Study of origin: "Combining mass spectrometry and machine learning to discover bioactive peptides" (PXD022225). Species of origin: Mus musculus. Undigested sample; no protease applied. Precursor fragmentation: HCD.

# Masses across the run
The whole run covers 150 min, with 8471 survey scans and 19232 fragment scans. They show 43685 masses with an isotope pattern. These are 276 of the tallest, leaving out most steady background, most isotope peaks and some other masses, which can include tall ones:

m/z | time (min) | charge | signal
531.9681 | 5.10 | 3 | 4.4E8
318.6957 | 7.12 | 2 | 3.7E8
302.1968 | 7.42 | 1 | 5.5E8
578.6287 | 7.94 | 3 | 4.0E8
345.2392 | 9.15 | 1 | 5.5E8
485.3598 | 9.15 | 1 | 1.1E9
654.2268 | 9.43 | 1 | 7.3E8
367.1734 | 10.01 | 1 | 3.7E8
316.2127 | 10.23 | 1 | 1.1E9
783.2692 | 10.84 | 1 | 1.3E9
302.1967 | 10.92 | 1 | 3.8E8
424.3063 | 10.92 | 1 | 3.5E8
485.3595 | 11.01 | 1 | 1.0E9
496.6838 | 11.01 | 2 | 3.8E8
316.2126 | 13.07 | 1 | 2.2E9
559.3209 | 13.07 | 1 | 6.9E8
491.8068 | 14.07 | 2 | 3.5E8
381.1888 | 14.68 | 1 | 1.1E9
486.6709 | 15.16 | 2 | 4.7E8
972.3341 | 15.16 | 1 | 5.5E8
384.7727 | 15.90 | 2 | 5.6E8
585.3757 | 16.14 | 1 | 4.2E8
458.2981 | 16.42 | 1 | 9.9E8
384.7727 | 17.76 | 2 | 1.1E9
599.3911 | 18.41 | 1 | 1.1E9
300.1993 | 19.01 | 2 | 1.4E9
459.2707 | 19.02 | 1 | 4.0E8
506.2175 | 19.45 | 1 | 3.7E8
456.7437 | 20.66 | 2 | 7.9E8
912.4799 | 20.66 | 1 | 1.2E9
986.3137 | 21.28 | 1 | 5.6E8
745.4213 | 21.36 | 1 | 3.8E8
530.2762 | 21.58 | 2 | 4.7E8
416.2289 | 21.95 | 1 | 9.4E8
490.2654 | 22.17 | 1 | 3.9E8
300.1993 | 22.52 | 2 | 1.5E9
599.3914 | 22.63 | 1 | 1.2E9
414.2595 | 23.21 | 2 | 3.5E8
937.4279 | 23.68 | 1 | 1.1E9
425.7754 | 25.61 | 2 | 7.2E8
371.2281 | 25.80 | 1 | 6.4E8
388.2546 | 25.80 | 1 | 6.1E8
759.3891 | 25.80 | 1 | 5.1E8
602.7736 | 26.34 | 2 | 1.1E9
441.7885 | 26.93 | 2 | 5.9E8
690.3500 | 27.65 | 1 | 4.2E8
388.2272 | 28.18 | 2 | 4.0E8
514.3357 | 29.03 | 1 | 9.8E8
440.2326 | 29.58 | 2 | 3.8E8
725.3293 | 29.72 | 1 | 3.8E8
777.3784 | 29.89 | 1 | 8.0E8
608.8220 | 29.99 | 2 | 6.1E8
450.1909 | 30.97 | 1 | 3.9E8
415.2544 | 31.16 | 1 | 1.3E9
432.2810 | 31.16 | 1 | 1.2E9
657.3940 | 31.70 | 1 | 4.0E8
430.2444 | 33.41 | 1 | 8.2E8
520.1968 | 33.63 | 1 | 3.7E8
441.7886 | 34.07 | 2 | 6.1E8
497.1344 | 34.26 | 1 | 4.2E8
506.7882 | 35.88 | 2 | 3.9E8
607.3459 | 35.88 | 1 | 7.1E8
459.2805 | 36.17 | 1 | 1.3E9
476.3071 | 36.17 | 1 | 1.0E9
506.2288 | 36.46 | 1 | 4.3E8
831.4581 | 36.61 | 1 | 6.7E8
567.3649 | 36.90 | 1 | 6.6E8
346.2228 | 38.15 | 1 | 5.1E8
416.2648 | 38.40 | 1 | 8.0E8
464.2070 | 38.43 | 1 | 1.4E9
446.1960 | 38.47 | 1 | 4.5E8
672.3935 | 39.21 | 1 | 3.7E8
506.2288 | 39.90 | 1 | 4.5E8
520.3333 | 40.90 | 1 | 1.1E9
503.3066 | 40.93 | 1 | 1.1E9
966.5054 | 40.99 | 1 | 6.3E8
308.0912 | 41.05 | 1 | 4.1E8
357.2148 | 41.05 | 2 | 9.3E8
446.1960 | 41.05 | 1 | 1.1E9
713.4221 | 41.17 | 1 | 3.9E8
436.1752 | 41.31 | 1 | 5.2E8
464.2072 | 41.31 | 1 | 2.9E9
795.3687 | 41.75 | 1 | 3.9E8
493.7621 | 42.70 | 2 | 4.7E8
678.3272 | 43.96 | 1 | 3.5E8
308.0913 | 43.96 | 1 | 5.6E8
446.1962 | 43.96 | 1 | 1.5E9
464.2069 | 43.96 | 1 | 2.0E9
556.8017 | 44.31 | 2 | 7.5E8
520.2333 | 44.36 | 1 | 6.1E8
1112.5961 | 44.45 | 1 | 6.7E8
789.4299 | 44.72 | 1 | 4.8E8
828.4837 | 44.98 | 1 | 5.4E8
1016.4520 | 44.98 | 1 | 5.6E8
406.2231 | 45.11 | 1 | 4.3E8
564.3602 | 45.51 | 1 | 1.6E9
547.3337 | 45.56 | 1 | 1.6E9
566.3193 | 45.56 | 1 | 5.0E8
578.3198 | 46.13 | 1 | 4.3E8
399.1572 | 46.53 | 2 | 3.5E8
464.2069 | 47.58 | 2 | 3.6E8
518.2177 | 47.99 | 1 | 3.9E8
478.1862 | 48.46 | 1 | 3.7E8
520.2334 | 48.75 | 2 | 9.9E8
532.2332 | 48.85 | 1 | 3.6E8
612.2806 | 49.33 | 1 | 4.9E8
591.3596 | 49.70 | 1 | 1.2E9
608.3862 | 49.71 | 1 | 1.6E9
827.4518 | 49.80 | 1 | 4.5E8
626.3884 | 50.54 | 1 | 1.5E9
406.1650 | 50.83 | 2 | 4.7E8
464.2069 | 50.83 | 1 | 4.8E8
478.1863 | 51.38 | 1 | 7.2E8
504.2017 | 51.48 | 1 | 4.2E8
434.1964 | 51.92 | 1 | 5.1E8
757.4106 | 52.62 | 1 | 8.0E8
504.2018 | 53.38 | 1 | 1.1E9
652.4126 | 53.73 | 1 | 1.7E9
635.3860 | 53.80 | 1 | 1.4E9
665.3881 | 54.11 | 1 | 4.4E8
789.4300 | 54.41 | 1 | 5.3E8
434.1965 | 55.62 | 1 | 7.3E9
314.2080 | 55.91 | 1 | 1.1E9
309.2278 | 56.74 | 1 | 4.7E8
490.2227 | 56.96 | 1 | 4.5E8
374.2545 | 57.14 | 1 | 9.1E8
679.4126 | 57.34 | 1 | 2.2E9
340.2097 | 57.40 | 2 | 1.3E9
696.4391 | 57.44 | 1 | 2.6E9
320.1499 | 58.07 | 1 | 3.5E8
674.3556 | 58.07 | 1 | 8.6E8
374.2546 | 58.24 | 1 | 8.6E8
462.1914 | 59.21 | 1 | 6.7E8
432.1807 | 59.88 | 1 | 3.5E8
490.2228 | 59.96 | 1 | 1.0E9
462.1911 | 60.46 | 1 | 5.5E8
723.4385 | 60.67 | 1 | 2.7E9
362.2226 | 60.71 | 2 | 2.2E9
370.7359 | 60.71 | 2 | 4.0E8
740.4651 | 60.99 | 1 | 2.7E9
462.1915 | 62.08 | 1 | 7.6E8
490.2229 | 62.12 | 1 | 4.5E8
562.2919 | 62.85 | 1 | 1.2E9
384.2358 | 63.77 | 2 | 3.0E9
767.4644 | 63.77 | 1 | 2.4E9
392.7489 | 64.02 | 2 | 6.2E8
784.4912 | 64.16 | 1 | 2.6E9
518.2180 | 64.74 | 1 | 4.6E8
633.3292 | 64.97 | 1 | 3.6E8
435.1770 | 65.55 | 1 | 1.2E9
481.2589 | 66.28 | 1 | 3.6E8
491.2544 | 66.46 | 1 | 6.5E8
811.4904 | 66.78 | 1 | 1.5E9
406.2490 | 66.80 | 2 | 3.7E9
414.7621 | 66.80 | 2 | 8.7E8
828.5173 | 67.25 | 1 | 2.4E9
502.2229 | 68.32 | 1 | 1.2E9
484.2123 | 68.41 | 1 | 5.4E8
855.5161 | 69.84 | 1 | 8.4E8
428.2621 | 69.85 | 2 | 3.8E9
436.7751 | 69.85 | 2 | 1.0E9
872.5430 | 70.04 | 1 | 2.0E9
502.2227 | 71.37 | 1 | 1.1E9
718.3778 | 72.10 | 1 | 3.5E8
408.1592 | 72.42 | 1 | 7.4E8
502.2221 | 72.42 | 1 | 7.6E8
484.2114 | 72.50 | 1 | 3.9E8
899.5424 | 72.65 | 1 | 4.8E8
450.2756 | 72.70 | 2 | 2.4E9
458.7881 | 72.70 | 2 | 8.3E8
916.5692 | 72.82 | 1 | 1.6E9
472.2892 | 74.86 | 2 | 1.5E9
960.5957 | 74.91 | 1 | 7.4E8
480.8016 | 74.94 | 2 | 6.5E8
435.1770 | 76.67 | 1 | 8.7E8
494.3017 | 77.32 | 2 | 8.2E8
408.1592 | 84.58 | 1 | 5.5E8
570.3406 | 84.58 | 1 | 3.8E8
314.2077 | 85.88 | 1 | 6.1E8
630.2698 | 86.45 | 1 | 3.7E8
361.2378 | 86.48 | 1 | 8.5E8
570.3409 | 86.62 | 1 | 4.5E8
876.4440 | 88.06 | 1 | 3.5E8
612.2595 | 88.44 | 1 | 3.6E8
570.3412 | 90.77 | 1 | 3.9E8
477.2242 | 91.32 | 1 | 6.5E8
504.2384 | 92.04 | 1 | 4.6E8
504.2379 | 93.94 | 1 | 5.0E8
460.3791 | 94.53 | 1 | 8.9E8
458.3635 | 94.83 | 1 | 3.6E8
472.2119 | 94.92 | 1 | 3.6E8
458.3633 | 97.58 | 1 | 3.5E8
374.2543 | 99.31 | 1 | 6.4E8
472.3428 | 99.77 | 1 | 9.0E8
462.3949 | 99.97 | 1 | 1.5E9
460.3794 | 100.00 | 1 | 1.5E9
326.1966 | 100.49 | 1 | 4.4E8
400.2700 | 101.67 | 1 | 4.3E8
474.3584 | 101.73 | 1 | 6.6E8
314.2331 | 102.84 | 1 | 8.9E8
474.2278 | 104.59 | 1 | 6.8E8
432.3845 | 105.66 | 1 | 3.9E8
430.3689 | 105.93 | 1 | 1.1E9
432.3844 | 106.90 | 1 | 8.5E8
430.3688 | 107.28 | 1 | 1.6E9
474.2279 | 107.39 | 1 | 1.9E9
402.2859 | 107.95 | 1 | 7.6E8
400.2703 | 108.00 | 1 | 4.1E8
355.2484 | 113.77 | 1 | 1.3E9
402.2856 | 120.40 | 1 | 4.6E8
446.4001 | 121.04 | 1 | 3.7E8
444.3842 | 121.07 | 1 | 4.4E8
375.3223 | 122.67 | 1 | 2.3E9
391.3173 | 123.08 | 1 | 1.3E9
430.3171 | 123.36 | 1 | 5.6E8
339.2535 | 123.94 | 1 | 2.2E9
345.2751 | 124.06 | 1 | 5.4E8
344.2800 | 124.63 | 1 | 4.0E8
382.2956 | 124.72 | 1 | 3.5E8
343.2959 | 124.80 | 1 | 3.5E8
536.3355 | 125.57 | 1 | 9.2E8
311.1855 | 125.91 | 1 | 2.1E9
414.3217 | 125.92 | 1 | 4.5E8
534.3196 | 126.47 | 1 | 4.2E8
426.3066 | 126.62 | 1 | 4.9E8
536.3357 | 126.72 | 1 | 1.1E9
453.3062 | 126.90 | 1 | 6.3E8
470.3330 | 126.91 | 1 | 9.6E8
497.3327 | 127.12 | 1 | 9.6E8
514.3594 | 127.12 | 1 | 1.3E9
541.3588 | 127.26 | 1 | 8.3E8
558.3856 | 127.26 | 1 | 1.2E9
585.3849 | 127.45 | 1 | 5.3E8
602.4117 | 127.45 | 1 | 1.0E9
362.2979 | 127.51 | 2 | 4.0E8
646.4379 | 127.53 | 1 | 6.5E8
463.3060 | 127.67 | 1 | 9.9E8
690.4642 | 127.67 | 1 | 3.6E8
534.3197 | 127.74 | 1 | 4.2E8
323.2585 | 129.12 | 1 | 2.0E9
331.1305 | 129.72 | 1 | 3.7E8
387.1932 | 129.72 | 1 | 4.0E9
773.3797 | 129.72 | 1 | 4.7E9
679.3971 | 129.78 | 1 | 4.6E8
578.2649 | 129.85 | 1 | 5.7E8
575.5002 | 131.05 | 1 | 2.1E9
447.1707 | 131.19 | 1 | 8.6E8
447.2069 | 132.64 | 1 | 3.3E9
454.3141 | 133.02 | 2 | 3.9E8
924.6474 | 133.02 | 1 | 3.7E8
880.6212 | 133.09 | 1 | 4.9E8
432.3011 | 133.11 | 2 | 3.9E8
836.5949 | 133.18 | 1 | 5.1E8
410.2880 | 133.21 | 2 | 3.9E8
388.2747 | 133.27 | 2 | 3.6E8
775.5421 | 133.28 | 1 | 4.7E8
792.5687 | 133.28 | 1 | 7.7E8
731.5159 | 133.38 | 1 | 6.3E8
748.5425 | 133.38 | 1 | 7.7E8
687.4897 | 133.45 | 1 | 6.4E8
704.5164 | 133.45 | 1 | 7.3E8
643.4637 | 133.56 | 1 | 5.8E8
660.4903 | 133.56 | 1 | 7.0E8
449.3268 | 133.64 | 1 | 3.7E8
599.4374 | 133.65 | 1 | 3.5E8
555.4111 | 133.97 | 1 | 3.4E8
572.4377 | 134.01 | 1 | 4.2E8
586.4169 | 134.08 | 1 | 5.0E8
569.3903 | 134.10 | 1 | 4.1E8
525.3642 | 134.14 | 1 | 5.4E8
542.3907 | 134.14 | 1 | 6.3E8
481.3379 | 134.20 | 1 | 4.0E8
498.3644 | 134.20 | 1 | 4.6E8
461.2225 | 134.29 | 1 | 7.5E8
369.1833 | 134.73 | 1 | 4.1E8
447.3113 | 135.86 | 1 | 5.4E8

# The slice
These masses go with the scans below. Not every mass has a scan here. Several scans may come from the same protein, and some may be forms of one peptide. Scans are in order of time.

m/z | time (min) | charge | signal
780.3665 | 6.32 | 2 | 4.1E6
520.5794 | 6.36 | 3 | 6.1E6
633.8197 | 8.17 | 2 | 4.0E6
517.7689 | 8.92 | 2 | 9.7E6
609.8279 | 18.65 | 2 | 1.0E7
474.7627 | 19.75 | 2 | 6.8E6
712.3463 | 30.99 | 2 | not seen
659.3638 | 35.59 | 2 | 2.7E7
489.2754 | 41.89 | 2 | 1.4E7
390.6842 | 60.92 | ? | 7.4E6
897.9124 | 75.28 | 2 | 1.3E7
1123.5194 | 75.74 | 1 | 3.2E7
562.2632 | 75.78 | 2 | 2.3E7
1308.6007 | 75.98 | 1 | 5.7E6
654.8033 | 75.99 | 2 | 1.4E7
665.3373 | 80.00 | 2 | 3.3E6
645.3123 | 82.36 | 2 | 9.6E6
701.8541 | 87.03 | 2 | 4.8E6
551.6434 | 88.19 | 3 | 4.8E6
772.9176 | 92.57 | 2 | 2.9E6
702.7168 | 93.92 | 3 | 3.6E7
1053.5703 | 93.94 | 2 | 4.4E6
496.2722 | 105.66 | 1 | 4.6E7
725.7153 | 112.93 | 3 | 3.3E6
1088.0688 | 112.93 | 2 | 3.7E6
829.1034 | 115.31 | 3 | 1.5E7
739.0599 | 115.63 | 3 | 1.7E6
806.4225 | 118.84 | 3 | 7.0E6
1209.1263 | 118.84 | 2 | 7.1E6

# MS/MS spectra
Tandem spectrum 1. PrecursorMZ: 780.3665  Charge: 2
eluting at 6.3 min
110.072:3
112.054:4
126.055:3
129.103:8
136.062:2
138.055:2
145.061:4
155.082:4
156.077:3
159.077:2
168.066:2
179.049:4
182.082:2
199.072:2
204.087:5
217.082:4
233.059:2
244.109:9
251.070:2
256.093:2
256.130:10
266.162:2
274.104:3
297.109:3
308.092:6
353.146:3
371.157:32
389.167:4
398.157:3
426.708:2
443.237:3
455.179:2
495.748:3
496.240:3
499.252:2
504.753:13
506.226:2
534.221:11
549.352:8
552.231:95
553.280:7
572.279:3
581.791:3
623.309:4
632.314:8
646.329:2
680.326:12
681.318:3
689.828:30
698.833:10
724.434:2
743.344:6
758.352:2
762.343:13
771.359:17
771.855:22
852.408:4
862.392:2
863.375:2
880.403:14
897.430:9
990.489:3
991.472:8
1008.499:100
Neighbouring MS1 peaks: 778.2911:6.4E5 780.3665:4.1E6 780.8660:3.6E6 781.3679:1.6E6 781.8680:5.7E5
Proposed peptides: {"GTQREGNHKPGTDY": 0.99}
Peak assignments:
110.072	immonium H
155.082	int(PG)
159.077	b2
182.082	y1
199.072	int(TD-H2O)
217.082	int(TD)
256.093	int(GTD-H2O)
256.130	int(PGT)
266.162	int(HK)
274.104	int(GTD)
297.109	y2
371.157	int(PGTD)
398.157	y3
443.237	b4
455.179	y4
495.748	b9-H2O 2+
496.240	b9-NH3 2+
504.753	b9 2+
534.221	y5-H2O
552.231	y5
553.280	b10 2+
572.279	b5
581.791	b11 2+
623.309	b12-H2O 2+
632.314	b12 2+
680.326	y6
681.318	b13-NH3 2+
689.828	b13 2+
743.344	b7
771.359	precursor-H2O 2+
771.855	precursor-NH3 2+
852.408	a8
862.392	b8-H2O
863.375	b8-NH3
880.403	b8
990.489	b9-H2O
991.472	b9-NH3
1008.499	b9

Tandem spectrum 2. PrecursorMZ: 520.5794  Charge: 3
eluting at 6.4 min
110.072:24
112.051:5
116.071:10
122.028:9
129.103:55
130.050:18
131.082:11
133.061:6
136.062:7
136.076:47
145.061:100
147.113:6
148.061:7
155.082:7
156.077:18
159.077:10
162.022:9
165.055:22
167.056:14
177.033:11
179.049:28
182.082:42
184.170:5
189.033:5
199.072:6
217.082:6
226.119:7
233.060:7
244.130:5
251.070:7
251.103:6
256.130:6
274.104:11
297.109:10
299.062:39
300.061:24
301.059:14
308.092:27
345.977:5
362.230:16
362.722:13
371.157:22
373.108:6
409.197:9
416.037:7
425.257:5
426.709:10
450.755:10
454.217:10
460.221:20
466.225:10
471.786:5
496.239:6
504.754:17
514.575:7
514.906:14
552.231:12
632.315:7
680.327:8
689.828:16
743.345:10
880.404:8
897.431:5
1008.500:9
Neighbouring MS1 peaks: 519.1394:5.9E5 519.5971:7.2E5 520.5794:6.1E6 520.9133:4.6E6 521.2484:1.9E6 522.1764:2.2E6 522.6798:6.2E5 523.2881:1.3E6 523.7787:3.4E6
The same neutral mass as scan 1, at another charge and at about the same time. The peaks in common include scan 1's b9, b9 2+, b12 2+, b13 2+, y1, y2, y5 and y6.
Proposed peptides: {"GTQREGNHKPGTDY": 0.99}
Peak assignments:
110.072	immonium H
131.082	a2
136.076	immonium Y
159.077	b2
182.082	y1
256.130	int(PGT)
274.104	int(GTD)
297.109	y2
371.157	int(PGTD)
409.197	y7 2+
496.239	b9-NH3 2+
504.754	b9 2+
514.575	precursor-H2O 3+
514.906	precursor-NH3 3+
552.231	y5
632.315	b12 2+
680.327	y6
689.828	b13 2+
743.345	b7
880.404	b8
1008.500	b9

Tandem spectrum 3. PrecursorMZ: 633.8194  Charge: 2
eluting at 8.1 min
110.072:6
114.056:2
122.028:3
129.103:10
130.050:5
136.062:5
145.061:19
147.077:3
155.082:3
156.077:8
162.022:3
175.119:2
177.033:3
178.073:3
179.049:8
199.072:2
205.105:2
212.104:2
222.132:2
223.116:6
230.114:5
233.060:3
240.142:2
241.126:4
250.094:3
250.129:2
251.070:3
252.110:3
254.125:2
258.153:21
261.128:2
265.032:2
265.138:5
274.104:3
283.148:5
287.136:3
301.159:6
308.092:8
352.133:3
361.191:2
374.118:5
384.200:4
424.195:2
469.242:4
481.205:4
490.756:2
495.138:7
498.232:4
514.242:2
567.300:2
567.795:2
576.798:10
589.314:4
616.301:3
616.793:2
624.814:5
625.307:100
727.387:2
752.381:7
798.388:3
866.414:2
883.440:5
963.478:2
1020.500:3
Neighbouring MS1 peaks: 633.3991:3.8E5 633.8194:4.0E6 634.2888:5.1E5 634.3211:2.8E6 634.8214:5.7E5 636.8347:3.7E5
Proposed peptides: {"[+42.0106]-ANRGATRPNGPN": 0.99}
Peak assignments:
114.056	b1
155.082	int(GP)
212.104	y2-H2O
230.114	y2
287.136	y3
384.200	b3
424.195	b4-NH3
481.205	y5-NH3
490.756	b9 2+
498.232	y5
567.795	b11 2+
624.814	precursor-H2O 2+
625.307	precursor-NH3 2+
752.381	b7-NH3
866.414	y9-NH3
883.440	y9
963.478	b9-NH3
1020.500	b10-NH3

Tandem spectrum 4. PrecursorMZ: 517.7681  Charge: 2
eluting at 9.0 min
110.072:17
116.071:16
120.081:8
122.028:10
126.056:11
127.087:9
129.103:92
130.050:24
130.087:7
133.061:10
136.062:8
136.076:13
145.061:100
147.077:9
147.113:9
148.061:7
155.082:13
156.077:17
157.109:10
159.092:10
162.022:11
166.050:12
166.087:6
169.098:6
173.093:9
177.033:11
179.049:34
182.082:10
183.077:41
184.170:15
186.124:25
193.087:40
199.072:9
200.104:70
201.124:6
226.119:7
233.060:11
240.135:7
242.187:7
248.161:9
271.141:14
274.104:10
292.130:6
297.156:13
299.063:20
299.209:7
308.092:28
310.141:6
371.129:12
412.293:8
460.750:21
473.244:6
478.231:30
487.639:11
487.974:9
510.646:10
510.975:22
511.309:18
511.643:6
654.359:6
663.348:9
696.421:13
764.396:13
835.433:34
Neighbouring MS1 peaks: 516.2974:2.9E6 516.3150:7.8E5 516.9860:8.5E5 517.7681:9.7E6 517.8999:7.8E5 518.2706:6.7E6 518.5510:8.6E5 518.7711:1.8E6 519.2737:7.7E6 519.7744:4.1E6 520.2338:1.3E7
Proposed peptides: {"AQATGKPAQY": 0.99}
Peak assignments:
136.076	immonium Y
182.082	y1
183.077	b2-NH3
200.104	b2
271.141	b3
292.130	y2-H2O
297.156	int(PAQ)
310.141	y2
473.244	y9-H2O 2+
478.231	y4
654.359	b7
663.348	y6
764.396	y7
835.433	y8

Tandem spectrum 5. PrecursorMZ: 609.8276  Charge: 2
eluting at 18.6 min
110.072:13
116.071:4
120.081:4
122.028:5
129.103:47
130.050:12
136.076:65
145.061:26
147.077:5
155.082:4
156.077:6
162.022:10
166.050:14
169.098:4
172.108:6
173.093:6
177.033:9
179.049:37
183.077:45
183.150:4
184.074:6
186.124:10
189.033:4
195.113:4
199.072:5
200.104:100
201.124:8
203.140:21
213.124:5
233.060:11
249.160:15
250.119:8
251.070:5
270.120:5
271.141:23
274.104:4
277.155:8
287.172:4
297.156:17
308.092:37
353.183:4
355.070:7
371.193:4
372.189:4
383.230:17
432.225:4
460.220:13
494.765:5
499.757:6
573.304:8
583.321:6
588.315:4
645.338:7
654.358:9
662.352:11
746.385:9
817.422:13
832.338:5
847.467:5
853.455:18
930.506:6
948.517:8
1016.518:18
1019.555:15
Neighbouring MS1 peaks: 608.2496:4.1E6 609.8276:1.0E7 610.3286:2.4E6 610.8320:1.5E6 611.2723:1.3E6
Relative to scan 4, the neutral mass is about 184.12 Da heavier. The peaks in common include scan 4's b2, b3 and b7. Moved by the same mass: scan 4's y4 to 662.352 (y6 here), y6 to 847.467 (y8 here), y7 to 948.517 (y9 here), y8 to 1019.555 (y10 here).
Proposed peptides: {"AQATGKPAQYIA": 0.99}
Peak assignments:
136.076	immonium Y
155.082	int(AT-H2O)
169.098	int(PA)
172.108	a2
173.093	int(AT)
183.077	b2-NH3
186.124	int(GK)
200.104	b2
203.140	y2
249.160	int(YI-CO)
271.141	b3
277.155	int(YI)
287.172	int(TGK)
297.156	int(PAQ)
372.189	b4
460.220	int(PAQY)
499.757	b10-H2O 2+
573.304	int(PAQYI)
654.358	b7
662.352	y6
847.467	y8
853.455	b9
930.506	y9-H2O
948.517	y9
1016.518	b10
1019.555	y10

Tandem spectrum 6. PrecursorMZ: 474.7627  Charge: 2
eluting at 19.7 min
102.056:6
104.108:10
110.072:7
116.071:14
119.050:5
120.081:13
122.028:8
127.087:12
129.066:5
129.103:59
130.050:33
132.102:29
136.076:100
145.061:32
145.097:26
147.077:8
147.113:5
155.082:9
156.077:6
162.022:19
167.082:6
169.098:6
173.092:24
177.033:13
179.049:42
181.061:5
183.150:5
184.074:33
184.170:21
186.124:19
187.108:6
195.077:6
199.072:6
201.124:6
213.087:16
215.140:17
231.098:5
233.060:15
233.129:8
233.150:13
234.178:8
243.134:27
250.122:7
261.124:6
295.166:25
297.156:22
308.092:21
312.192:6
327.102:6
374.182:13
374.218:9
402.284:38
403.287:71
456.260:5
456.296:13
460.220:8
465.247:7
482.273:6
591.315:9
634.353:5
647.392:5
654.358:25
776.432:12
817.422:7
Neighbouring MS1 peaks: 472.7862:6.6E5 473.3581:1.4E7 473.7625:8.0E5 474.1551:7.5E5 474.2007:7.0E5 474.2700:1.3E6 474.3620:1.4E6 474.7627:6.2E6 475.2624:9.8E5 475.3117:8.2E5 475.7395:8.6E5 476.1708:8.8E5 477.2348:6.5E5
Proposed peptides: {"ATGKPAQYI": 0.70}
Peak assignments:
132.102	y1
136.076	immonium Y
145.097	a2
155.082	b2-H2O
173.092	b2
295.166	y2
297.156	int(PAQ)
460.220	int(PAQY)
591.315	y5
654.358	b7
776.432	y7
817.422	b8

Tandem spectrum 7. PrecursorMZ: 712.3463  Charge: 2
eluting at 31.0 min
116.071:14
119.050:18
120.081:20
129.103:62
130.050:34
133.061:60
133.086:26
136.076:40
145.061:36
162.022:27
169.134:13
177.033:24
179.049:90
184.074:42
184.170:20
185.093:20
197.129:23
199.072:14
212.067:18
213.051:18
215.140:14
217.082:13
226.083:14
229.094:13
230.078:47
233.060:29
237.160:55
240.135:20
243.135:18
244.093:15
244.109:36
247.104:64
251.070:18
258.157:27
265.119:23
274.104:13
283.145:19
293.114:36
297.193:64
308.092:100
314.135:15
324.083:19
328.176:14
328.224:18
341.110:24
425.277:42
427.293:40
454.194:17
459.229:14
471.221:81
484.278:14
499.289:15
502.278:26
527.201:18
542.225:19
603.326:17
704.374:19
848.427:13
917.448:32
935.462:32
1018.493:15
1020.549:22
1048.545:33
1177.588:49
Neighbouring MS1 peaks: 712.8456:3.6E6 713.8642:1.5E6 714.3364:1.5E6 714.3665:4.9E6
Proposed peptides: {"RTPFTTSGSLENN": 0.99}
Peak assignments:
120.081	immonium F
133.061	y1
229.094	y2-H2O
230.078	y2-NH3
247.104	y2
258.157	b2
459.229	b9-H2O 2+
471.221	y4-H2O
502.278	b4
603.326	b5
704.374	b6
848.427	b8
917.448	b9-H2O
935.462	b9
1020.549	a10
1048.545	b10
1177.588	b11

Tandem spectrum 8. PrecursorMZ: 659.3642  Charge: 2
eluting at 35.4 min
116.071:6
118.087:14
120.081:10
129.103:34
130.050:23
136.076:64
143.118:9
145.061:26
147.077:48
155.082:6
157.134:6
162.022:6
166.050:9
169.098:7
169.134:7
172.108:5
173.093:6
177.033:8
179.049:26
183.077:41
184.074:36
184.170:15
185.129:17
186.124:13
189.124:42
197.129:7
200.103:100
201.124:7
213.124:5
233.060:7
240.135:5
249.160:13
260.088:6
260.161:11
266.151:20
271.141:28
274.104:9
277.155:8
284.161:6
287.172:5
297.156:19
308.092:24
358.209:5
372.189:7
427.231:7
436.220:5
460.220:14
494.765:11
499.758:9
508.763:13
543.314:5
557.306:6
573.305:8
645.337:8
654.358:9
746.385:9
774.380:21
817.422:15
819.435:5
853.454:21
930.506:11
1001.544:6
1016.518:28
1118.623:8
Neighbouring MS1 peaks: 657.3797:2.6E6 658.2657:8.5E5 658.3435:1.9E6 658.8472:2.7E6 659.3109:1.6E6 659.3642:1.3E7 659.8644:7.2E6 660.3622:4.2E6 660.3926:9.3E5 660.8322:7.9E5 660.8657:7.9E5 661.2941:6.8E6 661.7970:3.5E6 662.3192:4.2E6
Compared with scan 5, this peptide measures about 99.07 Da heavier. Recurring here: scan 5's b2, b3, b4, b7, b9 and b10. Shifted by that mass: scan 5's y10 to 1118.623 (y11 here).
Proposed peptides: {"AQATGKPAQYIAV": 0.99}
Peak assignments:
118.087	y1
136.076	immonium Y
155.082	int(AT-H2O)
157.134	int(IA-CO)
169.098	int(PA)
172.108	a2
173.093	int(AT)
183.077	b2-NH3
185.129	int(IA)
186.124	int(GK)
189.124	y2
200.103	b2
249.160	int(YI-CO)
271.141	b3
277.155	int(YI)
287.172	int(TGK)
297.156	int(PAQ)
358.209	int(ATGK)
372.189	b4
427.231	b9 2+
460.220	int(PAQY)
499.758	b10-H2O 2+
508.763	b10 2+
557.306	b6
573.305	int(PAQYI)
654.358	b7
853.454	b9
1016.518	b10
1118.623	y11

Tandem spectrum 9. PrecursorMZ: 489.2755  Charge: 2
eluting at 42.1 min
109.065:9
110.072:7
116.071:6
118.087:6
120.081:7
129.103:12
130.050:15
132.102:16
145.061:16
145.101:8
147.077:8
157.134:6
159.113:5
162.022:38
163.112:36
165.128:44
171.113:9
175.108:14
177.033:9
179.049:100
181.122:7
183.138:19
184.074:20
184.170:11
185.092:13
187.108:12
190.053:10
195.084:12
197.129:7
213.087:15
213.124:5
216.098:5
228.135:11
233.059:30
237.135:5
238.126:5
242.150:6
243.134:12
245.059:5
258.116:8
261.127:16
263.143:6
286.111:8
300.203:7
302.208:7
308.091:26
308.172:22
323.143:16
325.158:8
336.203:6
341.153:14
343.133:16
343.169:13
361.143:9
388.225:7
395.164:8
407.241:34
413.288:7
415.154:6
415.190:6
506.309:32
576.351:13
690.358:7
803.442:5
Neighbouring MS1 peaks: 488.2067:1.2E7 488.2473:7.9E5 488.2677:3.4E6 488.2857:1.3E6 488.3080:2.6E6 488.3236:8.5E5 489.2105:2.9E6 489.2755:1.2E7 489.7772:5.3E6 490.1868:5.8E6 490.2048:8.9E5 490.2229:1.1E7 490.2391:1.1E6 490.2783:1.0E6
Proposed peptides: {"AVHVVPDQL": 0.90}
Peak assignments:
110.072	immonium H
132.102	y1
171.113	b2
242.150	y2-H2O
243.134	y2-NH3
308.172	b3
407.241	b4
506.309	b5

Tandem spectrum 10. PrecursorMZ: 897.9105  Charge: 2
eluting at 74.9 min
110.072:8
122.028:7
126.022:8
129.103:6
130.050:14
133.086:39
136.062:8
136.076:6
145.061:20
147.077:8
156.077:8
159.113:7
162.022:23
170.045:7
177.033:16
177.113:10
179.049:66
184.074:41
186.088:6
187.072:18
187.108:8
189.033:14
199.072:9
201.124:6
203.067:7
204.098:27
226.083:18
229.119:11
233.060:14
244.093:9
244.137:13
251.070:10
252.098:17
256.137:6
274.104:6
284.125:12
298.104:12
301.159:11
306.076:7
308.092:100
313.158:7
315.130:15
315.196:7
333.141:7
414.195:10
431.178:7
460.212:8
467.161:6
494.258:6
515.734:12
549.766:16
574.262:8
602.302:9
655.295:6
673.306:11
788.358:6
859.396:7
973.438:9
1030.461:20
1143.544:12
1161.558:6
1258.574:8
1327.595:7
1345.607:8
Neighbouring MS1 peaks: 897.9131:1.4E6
Proposed peptides: {"EPDIHVDANGIDSVENA": 0.60}
Peak assignments:
110.072	immonium H
186.088	y2-H2O
187.072	y2-NH3
204.098	y2
315.130	y3-H2O
333.141	y3
414.195	y4-H2O
431.178	int(DSVE)
515.734	b10-H2O 2+
574.262	b5-H2O
673.306	b13-H2O 2+
788.358	b7-H2O
859.396	b8-H2O
973.438	b9-H2O
1030.461	b10-H2O
1143.544	b11-H2O
1161.558	b11
1258.574	b12-H2O
1345.607	b13-H2O

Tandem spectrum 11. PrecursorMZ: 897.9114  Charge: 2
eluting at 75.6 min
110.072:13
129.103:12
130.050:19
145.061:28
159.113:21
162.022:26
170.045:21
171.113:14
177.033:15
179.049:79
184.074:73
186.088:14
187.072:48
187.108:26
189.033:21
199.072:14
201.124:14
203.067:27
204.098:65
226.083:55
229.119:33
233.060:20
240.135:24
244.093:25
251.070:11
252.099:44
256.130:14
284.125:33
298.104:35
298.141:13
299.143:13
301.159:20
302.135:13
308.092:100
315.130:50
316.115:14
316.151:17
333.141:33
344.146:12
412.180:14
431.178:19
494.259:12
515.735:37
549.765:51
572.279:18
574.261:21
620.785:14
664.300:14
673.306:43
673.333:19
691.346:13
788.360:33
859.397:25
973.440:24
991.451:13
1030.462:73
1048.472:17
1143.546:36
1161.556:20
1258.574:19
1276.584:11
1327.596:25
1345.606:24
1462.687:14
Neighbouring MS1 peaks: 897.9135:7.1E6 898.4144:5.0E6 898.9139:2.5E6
Proposed peptides: {"EPDIHVDANGIDSVENA": 0.90}
Peak assignments:
110.072	immonium H
186.088	y2-H2O
187.072	y2-NH3
204.098	y2
284.125	int(DSV-H2O)
298.141	int(IDS-H2O)
302.135	int(DSV)
315.130	y3-H2O
316.115	y3-NH3
316.151	int(IDS)
333.141	y3
431.178	int(DSVE)
515.735	b10-H2O 2+
572.279	b11-H2O 2+
574.261	b5-H2O
673.306	b13-H2O 2+
673.333	b6-H2O
691.346	b6
788.360	b7-H2O
859.397	b8-H2O
973.440	b9-H2O
991.451	b9
1030.462	b10-H2O
1048.472	b10
1143.546	b11-H2O
1161.556	b11
1258.574	b12-H2O
1276.584	b12
1345.606	b13-H2O
1462.687	b14

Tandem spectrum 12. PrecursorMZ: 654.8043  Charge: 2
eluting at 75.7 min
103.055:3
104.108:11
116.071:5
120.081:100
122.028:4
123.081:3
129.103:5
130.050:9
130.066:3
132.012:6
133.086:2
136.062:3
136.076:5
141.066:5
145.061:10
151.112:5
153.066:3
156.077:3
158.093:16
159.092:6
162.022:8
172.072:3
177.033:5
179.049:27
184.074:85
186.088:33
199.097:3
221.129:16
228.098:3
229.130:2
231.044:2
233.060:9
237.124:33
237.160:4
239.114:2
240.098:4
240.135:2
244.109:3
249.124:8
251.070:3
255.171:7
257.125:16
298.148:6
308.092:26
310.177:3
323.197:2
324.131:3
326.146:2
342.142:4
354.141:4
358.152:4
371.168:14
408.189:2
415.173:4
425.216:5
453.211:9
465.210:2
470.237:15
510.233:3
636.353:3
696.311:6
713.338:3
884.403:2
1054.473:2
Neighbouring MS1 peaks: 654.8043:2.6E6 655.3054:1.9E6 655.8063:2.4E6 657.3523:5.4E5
Proposed peptides: {"NAANVGWNGSTFA": 0.99}
Peak assignments:
120.081	immonium F
145.061	int(GS)
158.093	a2
159.092	immonium W
172.072	int(NG)
186.088	b2
221.129	int(TF-CO)
229.130	a3
237.124	y2
239.114	b3-H2O
240.098	b3-NH3
244.109	int(GW)
249.124	int(TF)
257.125	b3
354.141	b4-NH3
358.152	int(GWN)
371.168	b4
415.173	int(GWNG)
453.211	b5-NH3
470.237	b5
510.233	b6-NH3
696.311	b7-NH3
713.338	b7
884.403	b9
1054.473	b11-H2O

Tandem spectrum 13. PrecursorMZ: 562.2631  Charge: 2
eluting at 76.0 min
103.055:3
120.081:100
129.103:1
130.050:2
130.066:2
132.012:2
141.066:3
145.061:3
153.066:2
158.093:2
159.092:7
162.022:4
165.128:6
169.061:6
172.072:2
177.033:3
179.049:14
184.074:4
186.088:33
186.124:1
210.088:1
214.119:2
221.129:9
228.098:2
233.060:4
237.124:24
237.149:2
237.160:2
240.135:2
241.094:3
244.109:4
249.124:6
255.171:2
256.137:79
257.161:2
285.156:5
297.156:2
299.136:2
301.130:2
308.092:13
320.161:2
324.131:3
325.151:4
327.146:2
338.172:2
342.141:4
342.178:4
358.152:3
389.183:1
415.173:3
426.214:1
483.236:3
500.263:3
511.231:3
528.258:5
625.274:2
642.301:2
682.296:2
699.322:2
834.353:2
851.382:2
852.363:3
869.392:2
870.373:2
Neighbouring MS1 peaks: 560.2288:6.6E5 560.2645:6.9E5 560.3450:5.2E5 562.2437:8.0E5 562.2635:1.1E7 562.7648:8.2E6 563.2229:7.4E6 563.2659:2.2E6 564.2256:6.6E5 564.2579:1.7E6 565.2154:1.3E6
Relative to scan 12, the neutral mass is about 185.08 Da lighter. Shared peaks include scan 12's y2. Shifted by that mass: that scan's b4 to 186.088 (b2 here), b5 to 285.156 (b3 here), b7 to 528.258 (b5 here), b9 to 699.322 (b7 here).
Proposed peptides: {"ANVGWNGSTFA": 0.99}
Peak assignments:
120.081	immonium F
145.061	int(GS)
158.093	a2
159.092	immonium W
169.061	b2-NH3
172.072	int(NG)
186.088	b2
186.124	int(NV-CO)
214.119	int(NV)
221.129	int(TF-CO)
237.124	y2
244.109	int(GW)
249.124	int(TF)
257.161	a3
285.156	b3
301.130	int(WN)
320.161	y3-H2O
325.151	b4-NH3
338.172	y3
342.178	b4
358.152	int(GWN)
415.173	int(GWNG)
500.263	a5
511.231	b5-NH3
528.258	b5
625.274	b6-NH3
642.301	b6
682.296	b7-NH3
699.322	b7
869.392	b9-H2O
870.373	b9-NH3

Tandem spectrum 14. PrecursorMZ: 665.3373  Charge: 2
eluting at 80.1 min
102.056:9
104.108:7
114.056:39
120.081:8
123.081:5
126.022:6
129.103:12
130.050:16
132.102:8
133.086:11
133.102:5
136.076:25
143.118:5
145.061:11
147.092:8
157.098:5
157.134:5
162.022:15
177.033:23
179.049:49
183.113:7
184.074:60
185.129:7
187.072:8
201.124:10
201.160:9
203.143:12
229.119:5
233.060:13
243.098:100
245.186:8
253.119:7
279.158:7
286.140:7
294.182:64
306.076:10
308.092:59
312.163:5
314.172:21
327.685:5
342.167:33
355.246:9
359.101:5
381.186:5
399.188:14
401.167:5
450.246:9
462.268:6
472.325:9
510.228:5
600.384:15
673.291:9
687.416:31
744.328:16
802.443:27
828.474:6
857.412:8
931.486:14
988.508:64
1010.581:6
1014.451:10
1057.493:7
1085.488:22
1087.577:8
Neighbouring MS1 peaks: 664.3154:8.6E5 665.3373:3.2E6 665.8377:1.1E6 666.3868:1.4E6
Proposed peptides: {"[+42.0106]-AEVGEDSGARALL": 0.99}
Peak assignments:
102.056	immonium E
114.056	b1
129.103	int(VG-CO)
132.102	y1
145.061	int(SG)
157.098	int(VG)
157.134	int(AL-CO)
185.129	int(AL)
187.072	int(GE)
201.124	int(EV-CO)
229.119	int(EV)
243.098	b2
245.186	y2
286.140	int(EVG)
314.172	a3
342.167	b3
399.188	b4
401.167	int(VGED)
472.325	y4
600.384	y6
687.416	y7
802.443	y8
931.486	y9
988.508	y10
1014.451	b10
1057.493	a11
1085.488	b11
1087.577	y11

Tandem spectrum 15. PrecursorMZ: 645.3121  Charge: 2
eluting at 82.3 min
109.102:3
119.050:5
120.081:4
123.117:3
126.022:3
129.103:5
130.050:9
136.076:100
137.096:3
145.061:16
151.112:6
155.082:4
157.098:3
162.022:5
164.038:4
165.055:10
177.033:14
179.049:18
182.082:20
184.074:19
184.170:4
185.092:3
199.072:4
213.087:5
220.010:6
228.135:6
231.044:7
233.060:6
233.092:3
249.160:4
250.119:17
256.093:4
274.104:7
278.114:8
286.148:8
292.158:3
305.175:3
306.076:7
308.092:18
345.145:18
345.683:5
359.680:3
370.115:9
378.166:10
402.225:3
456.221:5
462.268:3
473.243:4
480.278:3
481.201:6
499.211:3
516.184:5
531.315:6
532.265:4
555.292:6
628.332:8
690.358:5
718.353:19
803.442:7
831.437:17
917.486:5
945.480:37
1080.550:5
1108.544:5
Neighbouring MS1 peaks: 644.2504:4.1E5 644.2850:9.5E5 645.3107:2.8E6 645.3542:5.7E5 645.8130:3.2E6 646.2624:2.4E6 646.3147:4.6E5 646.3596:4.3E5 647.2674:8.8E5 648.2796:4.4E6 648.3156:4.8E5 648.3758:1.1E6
Proposed peptides: {"SPDRVYINYY": 0.99}
Peak assignments:
136.076	immonium Y
157.098	a2
182.082	y1
185.092	b2
213.087	int(PD)
228.135	int(IN)
250.119	int(NY-CO)
278.114	int(NY)
345.145	y2
359.680	b6 2+
456.221	b4
473.243	b8 2+
555.292	b5
690.358	a6
718.353	b6
803.442	a7
831.437	b7
917.486	a8
945.480	b8
1080.550	a9
1108.544	b9

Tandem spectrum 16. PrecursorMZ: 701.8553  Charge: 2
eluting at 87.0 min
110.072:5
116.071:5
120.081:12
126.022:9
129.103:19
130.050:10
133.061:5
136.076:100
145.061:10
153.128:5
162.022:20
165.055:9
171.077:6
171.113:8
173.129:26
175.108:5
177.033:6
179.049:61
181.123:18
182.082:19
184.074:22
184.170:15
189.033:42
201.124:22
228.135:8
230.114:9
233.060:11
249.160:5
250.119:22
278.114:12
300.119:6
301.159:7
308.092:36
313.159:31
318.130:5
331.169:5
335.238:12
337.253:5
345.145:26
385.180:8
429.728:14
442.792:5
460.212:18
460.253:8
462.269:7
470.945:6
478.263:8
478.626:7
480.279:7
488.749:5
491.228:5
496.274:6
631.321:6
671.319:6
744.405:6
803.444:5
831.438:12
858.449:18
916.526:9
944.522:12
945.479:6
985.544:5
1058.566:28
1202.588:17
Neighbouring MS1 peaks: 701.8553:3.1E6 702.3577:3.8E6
Relative to scan 15, the neutral mass is about 113.09 Da heavier. Shared peaks include that scan's y1 and y2. Moved by the same mass: scan 15's b6 to 831.438 (b7 here), b7 to 944.522 (b8 here), b8 to 1058.566 (b9 here).
Proposed peptides: {"ISPDRVYINYY": 0.99}
Peak assignments:
136.076	immonium Y
173.129	a2
182.082	y1
201.124	b2
300.119	int(SPD)
345.145	y2
631.321	int(PDRVY)
744.405	int(PDRVYI)
803.444	a7
831.438	b7
916.526	a8
944.522	b8
1058.566	b9
1202.588	y9

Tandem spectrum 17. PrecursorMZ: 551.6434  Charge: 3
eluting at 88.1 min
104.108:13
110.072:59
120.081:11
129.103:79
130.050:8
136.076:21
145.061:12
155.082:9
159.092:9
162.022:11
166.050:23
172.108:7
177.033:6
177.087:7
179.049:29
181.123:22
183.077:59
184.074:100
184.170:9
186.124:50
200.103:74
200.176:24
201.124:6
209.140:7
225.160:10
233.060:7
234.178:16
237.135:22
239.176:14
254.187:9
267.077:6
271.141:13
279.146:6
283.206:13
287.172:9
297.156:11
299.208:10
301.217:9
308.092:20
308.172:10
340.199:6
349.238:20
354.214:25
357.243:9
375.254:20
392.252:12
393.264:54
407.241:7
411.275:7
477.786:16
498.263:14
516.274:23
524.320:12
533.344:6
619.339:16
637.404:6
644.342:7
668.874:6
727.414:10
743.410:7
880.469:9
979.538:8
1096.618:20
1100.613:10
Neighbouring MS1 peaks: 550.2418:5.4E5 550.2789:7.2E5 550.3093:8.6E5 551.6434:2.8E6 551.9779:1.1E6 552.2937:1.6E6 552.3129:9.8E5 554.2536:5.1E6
Relative to scan 8, the neutral mass is about 335.19 Da heavier. Recurring here: that scan's b2 and b3. Shifted by that mass: that scan's y2 to 524.320 (y5 here).
Proposed peptides: {"AQATGKPAQYIAVHVV": 0.90}
Peak assignments:
110.072	immonium H
136.076	immonium Y
172.108	a2
183.077	b2-NH3
200.103	b2
271.141	b3
287.172	int(TGK)
297.156	int(PAQ)
308.172	int(AVH)
354.214	y3
407.241	int(AVHV)
524.320	y5
637.404	y6
644.342	int(PAQYIA)
727.414	y14 2+
1096.618	y10

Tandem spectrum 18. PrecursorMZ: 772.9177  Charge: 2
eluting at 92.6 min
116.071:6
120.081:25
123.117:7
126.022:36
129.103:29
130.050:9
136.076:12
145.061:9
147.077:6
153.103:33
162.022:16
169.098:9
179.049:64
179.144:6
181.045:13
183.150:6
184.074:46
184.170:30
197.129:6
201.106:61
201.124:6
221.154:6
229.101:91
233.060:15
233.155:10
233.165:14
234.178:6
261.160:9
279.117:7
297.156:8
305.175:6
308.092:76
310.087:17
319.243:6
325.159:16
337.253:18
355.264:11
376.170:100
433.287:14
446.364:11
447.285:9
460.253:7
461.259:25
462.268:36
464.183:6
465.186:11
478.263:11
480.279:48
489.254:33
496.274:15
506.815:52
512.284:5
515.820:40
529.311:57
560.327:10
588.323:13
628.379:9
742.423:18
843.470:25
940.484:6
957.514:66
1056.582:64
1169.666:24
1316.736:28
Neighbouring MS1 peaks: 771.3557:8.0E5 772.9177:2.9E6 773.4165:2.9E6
Proposed peptides: {"PMFIVNTNVPRASV": 0.99}
Peak assignments:
120.081	immonium F
197.129	int(VP)
201.106	a2
229.101	b2
233.165	int(FI-CO)
261.160	int(FI)
279.117	int(MF)
376.170	b3
461.259	a4
489.254	b4
512.284	y5-NH3
529.311	y5
560.327	a5
588.323	b5
628.379	y6
742.423	y7
843.470	y8
940.484	y9-NH3
957.514	y9
1056.582	y10
1169.666	y11
1316.736	y12

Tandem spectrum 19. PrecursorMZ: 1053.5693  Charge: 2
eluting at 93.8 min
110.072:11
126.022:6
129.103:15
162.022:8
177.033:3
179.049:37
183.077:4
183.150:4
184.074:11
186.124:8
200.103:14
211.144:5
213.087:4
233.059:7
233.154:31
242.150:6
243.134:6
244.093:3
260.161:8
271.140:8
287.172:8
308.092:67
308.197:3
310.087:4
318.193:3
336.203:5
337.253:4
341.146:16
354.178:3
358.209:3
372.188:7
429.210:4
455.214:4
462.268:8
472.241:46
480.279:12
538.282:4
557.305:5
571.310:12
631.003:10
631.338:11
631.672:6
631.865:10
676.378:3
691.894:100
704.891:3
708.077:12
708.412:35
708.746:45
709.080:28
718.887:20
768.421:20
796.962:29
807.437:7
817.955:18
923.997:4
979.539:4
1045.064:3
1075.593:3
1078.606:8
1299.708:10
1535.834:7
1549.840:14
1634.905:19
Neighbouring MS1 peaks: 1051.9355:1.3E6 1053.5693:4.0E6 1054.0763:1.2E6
Against scan 17, the neutral mass is about 453.22 Da heavier. Recurring here: that scan's b2 and b3. Moved by the same mass: that scan's y3 to 807.437 (y7 here), y10 to 1549.840 (y14 here).
Proposed peptides: {"AQATGKPAQYIAVHVVPDQL": 0.99}
Peak assignments:
110.072	immonium H
183.077	b2-NH3
200.103	b2
242.150	y2-H2O
243.134	y2-NH3
260.161	y2
271.140	b3
287.172	int(TGK)
336.203	int(VHV)
341.146	int(PDQ)
354.178	b4-H2O
358.209	int(ATGK)
372.188	b4
429.210	b5
455.214	y4-NH3
472.241	y4
557.305	b6
571.310	y5
718.887	b14 2+
768.421	b15 2+
807.437	y7
817.955	b16 2+
923.997	b18 2+
1045.064	precursor-NH3 2+
1299.708	b13
1535.834	b15
1549.840	y14
1634.905	b16

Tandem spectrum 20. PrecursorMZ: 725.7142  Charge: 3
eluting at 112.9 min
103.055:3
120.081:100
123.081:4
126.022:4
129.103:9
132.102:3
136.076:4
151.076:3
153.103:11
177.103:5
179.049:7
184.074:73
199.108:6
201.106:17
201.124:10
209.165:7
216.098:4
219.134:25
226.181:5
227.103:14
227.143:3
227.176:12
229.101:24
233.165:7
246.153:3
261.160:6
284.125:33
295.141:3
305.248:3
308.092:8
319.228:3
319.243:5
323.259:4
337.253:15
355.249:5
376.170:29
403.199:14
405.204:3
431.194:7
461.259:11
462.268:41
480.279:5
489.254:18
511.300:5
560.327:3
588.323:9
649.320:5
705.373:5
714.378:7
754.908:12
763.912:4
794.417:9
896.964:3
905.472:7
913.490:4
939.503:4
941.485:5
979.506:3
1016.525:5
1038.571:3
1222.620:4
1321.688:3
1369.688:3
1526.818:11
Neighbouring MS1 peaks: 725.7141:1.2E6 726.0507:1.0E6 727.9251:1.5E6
Compared with scan 18, this peptide measures about 630.30 Da heavier. Recurring here: that scan's b2, b3, b4 and b5.
Proposed peptides: {"PMFIVNTNVPRASVPEGFLS": 0.90}
Peak assignments:
120.081	immonium F
199.108	int(PE-CO)
201.106	a2
201.124	y2-H2O
216.098	int(NT)
219.134	y2
227.103	int(PE)
229.101	b2
233.165	int(FI-CO)
261.160	int(FI)
284.125	int(PEG)
376.170	b3
431.194	int(PEGF)
461.259	a4
489.254	b4
511.300	int(PRASV)
560.327	a5
588.323	b5
649.320	y6
705.373	b13-H2O 2+
714.378	b13 2+
754.908	b14-H2O 2+
763.912	b14 2+
794.417	y15 2+
896.964	b17-NH3 2+
905.472	b17 2+
1016.525	b9
1526.818	b14

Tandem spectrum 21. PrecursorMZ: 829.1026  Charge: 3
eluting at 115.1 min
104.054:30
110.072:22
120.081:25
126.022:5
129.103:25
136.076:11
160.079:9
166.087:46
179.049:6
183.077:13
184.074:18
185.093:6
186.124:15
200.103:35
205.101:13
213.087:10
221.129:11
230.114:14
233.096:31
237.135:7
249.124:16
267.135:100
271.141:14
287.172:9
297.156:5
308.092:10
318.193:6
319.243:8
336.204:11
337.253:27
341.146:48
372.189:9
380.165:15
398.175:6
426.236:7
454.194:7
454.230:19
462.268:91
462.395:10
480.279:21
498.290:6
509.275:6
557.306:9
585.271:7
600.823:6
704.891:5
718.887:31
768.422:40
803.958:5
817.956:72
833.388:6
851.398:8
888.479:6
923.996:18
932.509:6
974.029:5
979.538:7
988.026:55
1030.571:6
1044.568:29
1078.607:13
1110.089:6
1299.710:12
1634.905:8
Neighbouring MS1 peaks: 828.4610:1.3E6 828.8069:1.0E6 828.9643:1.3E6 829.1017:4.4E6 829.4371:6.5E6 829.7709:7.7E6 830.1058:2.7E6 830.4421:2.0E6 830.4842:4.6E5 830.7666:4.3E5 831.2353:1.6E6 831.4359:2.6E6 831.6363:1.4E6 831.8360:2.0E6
Compared with scan 19, the neutral mass is about 379.16 Da heavier. Shared peaks include scan 19's b4, b6, b13, b14 2+, b15 2+, b16, b16 2+ and b18 2+. Moved by the same mass: scan 19's y4 to 851.398 (y7 here).
Proposed peptides: {"AQATGKPAQYIAVHVVPDQLMTF": 0.99}
Peak assignments:
104.054	immonium M
110.072	immonium H
120.081	immonium F
136.076	immonium Y
166.087	y1
183.077	b2-NH3
185.093	int(PD-CO)
186.124	int(GK)
200.103	b2
205.101	int(MT-CO)
213.087	int(PD)
230.114	int(ATG)
233.096	int(MT)
237.135	int(VH)
249.124	y2-H2O
267.135	y2
271.141	b3
287.172	int(TGK)
297.156	int(PAQ)
336.204	int(VHV)
341.146	int(PDQ)
372.189	b4
380.165	y3-H2O
398.175	y3
454.230	int(PDQL)
557.306	b6
585.271	int(PDQLM)
600.823	b12 2+
718.887	b14 2+
768.422	b15 2+
817.956	b16 2+
833.388	y7-H2O
851.398	y7
923.996	b18 2+
988.026	b19 2+
1044.568	b20 2+
1110.089	b21 2+
1299.710	b13
1634.905	b16

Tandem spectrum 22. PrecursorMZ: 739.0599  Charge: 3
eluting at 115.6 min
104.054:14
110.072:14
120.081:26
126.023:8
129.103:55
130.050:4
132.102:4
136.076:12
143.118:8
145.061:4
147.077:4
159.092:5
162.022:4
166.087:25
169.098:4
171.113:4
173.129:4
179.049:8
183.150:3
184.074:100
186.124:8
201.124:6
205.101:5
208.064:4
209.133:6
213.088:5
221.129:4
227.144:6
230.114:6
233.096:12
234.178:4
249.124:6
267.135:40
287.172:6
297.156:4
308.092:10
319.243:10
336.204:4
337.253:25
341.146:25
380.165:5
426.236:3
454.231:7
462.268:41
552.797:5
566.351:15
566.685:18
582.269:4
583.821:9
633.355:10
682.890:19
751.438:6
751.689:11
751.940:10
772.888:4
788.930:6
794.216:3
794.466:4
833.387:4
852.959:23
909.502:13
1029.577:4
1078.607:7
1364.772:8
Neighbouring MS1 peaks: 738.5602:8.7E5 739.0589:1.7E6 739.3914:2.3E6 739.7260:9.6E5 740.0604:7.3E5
Compared with scan 21, this peptide measures about 270.13 Da lighter. Recurring here: scan 21's y1 and y2. Shifted by that mass, divided by the ion's charge: scan 21's b6 to 287.172 (b3 here), b13 to 1029.577 (b10 here), b14 2+ to 583.821 (b11 2+ here), b15 2+ to 633.355 (b12 2+ here), b16 to 1364.772 (b13 here).
Proposed peptides: {"TGKPAQYIAVHVVPDQLMTF": 0.99}
Peak assignments:
104.054	immonium M
110.072	immonium H
120.081	immonium F
136.076	immonium Y
166.087	y1
249.124	y2-H2O
267.135	y2
287.172	b3
297.156	int(PAQ)
336.204	int(VHV)
341.146	int(PDQ)
380.165	y3-H2O
454.231	int(PDQL)
583.821	b11 2+
633.355	b12 2+
682.890	b13 2+
788.930	b15 2+
833.387	y7-H2O
852.959	b16 2+
909.502	b17 2+
1029.577	b10
1364.772	b13

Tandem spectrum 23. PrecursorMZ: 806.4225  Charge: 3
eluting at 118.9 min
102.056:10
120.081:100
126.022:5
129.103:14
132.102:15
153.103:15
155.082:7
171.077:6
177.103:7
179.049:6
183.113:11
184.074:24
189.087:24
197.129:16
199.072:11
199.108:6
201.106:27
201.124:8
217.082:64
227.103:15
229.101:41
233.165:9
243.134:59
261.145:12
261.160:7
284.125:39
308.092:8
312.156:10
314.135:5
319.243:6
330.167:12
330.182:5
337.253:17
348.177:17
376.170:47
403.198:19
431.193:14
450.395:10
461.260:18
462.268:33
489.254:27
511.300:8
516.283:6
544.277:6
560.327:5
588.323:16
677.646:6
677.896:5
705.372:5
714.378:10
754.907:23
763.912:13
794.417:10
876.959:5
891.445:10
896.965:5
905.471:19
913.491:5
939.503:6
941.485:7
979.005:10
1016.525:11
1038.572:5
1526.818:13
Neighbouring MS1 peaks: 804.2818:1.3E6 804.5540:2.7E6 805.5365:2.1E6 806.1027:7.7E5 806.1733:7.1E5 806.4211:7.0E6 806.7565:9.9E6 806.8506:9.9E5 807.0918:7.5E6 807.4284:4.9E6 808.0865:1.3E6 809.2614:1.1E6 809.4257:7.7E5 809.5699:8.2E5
Relative to scan 20, the neutral mass is about 242.12 Da heavier. Shared peaks include that scan's b3, b4, b5, b9, b13 2+, b14, b14 2+ and b17 2+. Shifted by that mass: that scan's y2 to 461.260 (y4 here), y6 to 891.445 (y8 here).
Proposed peptides: {"PMFIVNTNVPRASVPEGFLSEL": 0.99}
Peak assignments:
102.056	immonium E
120.081	immonium F
132.102	y1
183.113	int(LS-H2O)
189.087	int(SE-CO)
197.129	int(VP)
199.072	int(SE-H2O)
199.108	int(PE-CO)
201.106	a2
201.124	int(LS)
217.082	int(SE)
227.103	int(PE)
229.101	b2
233.165	int(FI-CO)
243.134	y2-H2O
261.145	y2
261.160	int(FI)
284.125	int(PEG)
330.167	y3-H2O
348.177	y3
376.170	b3
431.193	int(PEGF)
461.260	y4
489.254	b4
511.300	int(PRASV)
544.277	int(PEGFL)
560.327	a5
588.323	b5
705.372	b13-H2O 2+
714.378	b13 2+
754.907	b14-H2O 2+
763.912	b14 2+
876.959	b16 2+
891.445	y8
896.965	b17-NH3 2+
905.471	b17 2+
979.005	b18 2+
1016.525	b9
1526.818	b14

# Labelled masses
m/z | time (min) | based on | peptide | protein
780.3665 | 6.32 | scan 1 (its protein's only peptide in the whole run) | GTQREGNHKPGTDY | Arg1 (rests on one peptide)
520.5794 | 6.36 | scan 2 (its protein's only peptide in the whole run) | GTQREGNHKPGTDY | Arg1 (rests on one peptide)
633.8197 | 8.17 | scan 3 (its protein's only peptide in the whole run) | [+42.0106]-ANRGATRPNGPN | Rab5a (rests on one peptide)
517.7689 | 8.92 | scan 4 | AQATGKPAQY | Mif
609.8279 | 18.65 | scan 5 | AQATGKPAQYIA | Mif
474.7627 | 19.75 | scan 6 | ATGKPAQYI (uncertain) | Mif, if the peptide is right
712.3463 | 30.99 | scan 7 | RTPFTTSGSLENN | Cdo1
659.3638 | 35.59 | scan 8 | AQATGKPAQYIAV | Mif
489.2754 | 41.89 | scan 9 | AVHVVPDQL | Mif
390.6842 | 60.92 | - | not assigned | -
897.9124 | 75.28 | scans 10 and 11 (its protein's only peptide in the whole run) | EPDIHVDANGIDSVENA | Gpcpd1 (rests on one peptide)
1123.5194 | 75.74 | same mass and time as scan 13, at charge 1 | ANVGWNGSTFA | Mif
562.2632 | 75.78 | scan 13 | ANVGWNGSTFA | Mif
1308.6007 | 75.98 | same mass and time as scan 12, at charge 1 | NAANVGWNGSTFA | Mif
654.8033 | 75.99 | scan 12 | NAANVGWNGSTFA | Mif
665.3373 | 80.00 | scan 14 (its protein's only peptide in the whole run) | [+42.0106]-AEVGEDSGARALL | Foxk1 (rests on one peptide)
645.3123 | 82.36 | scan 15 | SPDRVYINYY | Mif
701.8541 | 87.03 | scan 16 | ISPDRVYINYY | Mif
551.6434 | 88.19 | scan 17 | AQATGKPAQYIAVHVV | Mif
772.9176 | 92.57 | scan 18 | PMFIVNTNVPRASV | Mif
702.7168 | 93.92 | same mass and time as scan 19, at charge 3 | AQATGKPAQYIAVHVVPDQL | Mif
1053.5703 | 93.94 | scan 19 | AQATGKPAQYIAVHVVPDQL | Mif
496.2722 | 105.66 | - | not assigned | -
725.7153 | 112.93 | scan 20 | PMFIVNTNVPRASVPEGFLS | Mif
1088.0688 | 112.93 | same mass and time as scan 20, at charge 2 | PMFIVNTNVPRASVPEGFLS | Mif
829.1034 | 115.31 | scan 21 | AQATGKPAQYIAVHVVPDQLMTF | Mif
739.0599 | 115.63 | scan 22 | TGKPAQYIAVHVVPDQLMTF | Mif
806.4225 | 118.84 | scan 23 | PMFIVNTNVPRASVPEGFLSEL | Mif
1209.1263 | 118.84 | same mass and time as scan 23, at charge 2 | PMFIVNTNVPRASVPEGFLSEL | Mif

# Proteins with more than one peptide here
- Scans 4, 5, 8, 9, 12, 13, 15, 16, 17, 18, 19, 20, 21, 22 and 23: 15 peptides of Macrophage migration inhibitory factor (Mif, P34884). These scans cover residues 2-23, 28-50, 90-100 and 103-115 of its 115 residues. Scan 6 may belong here too.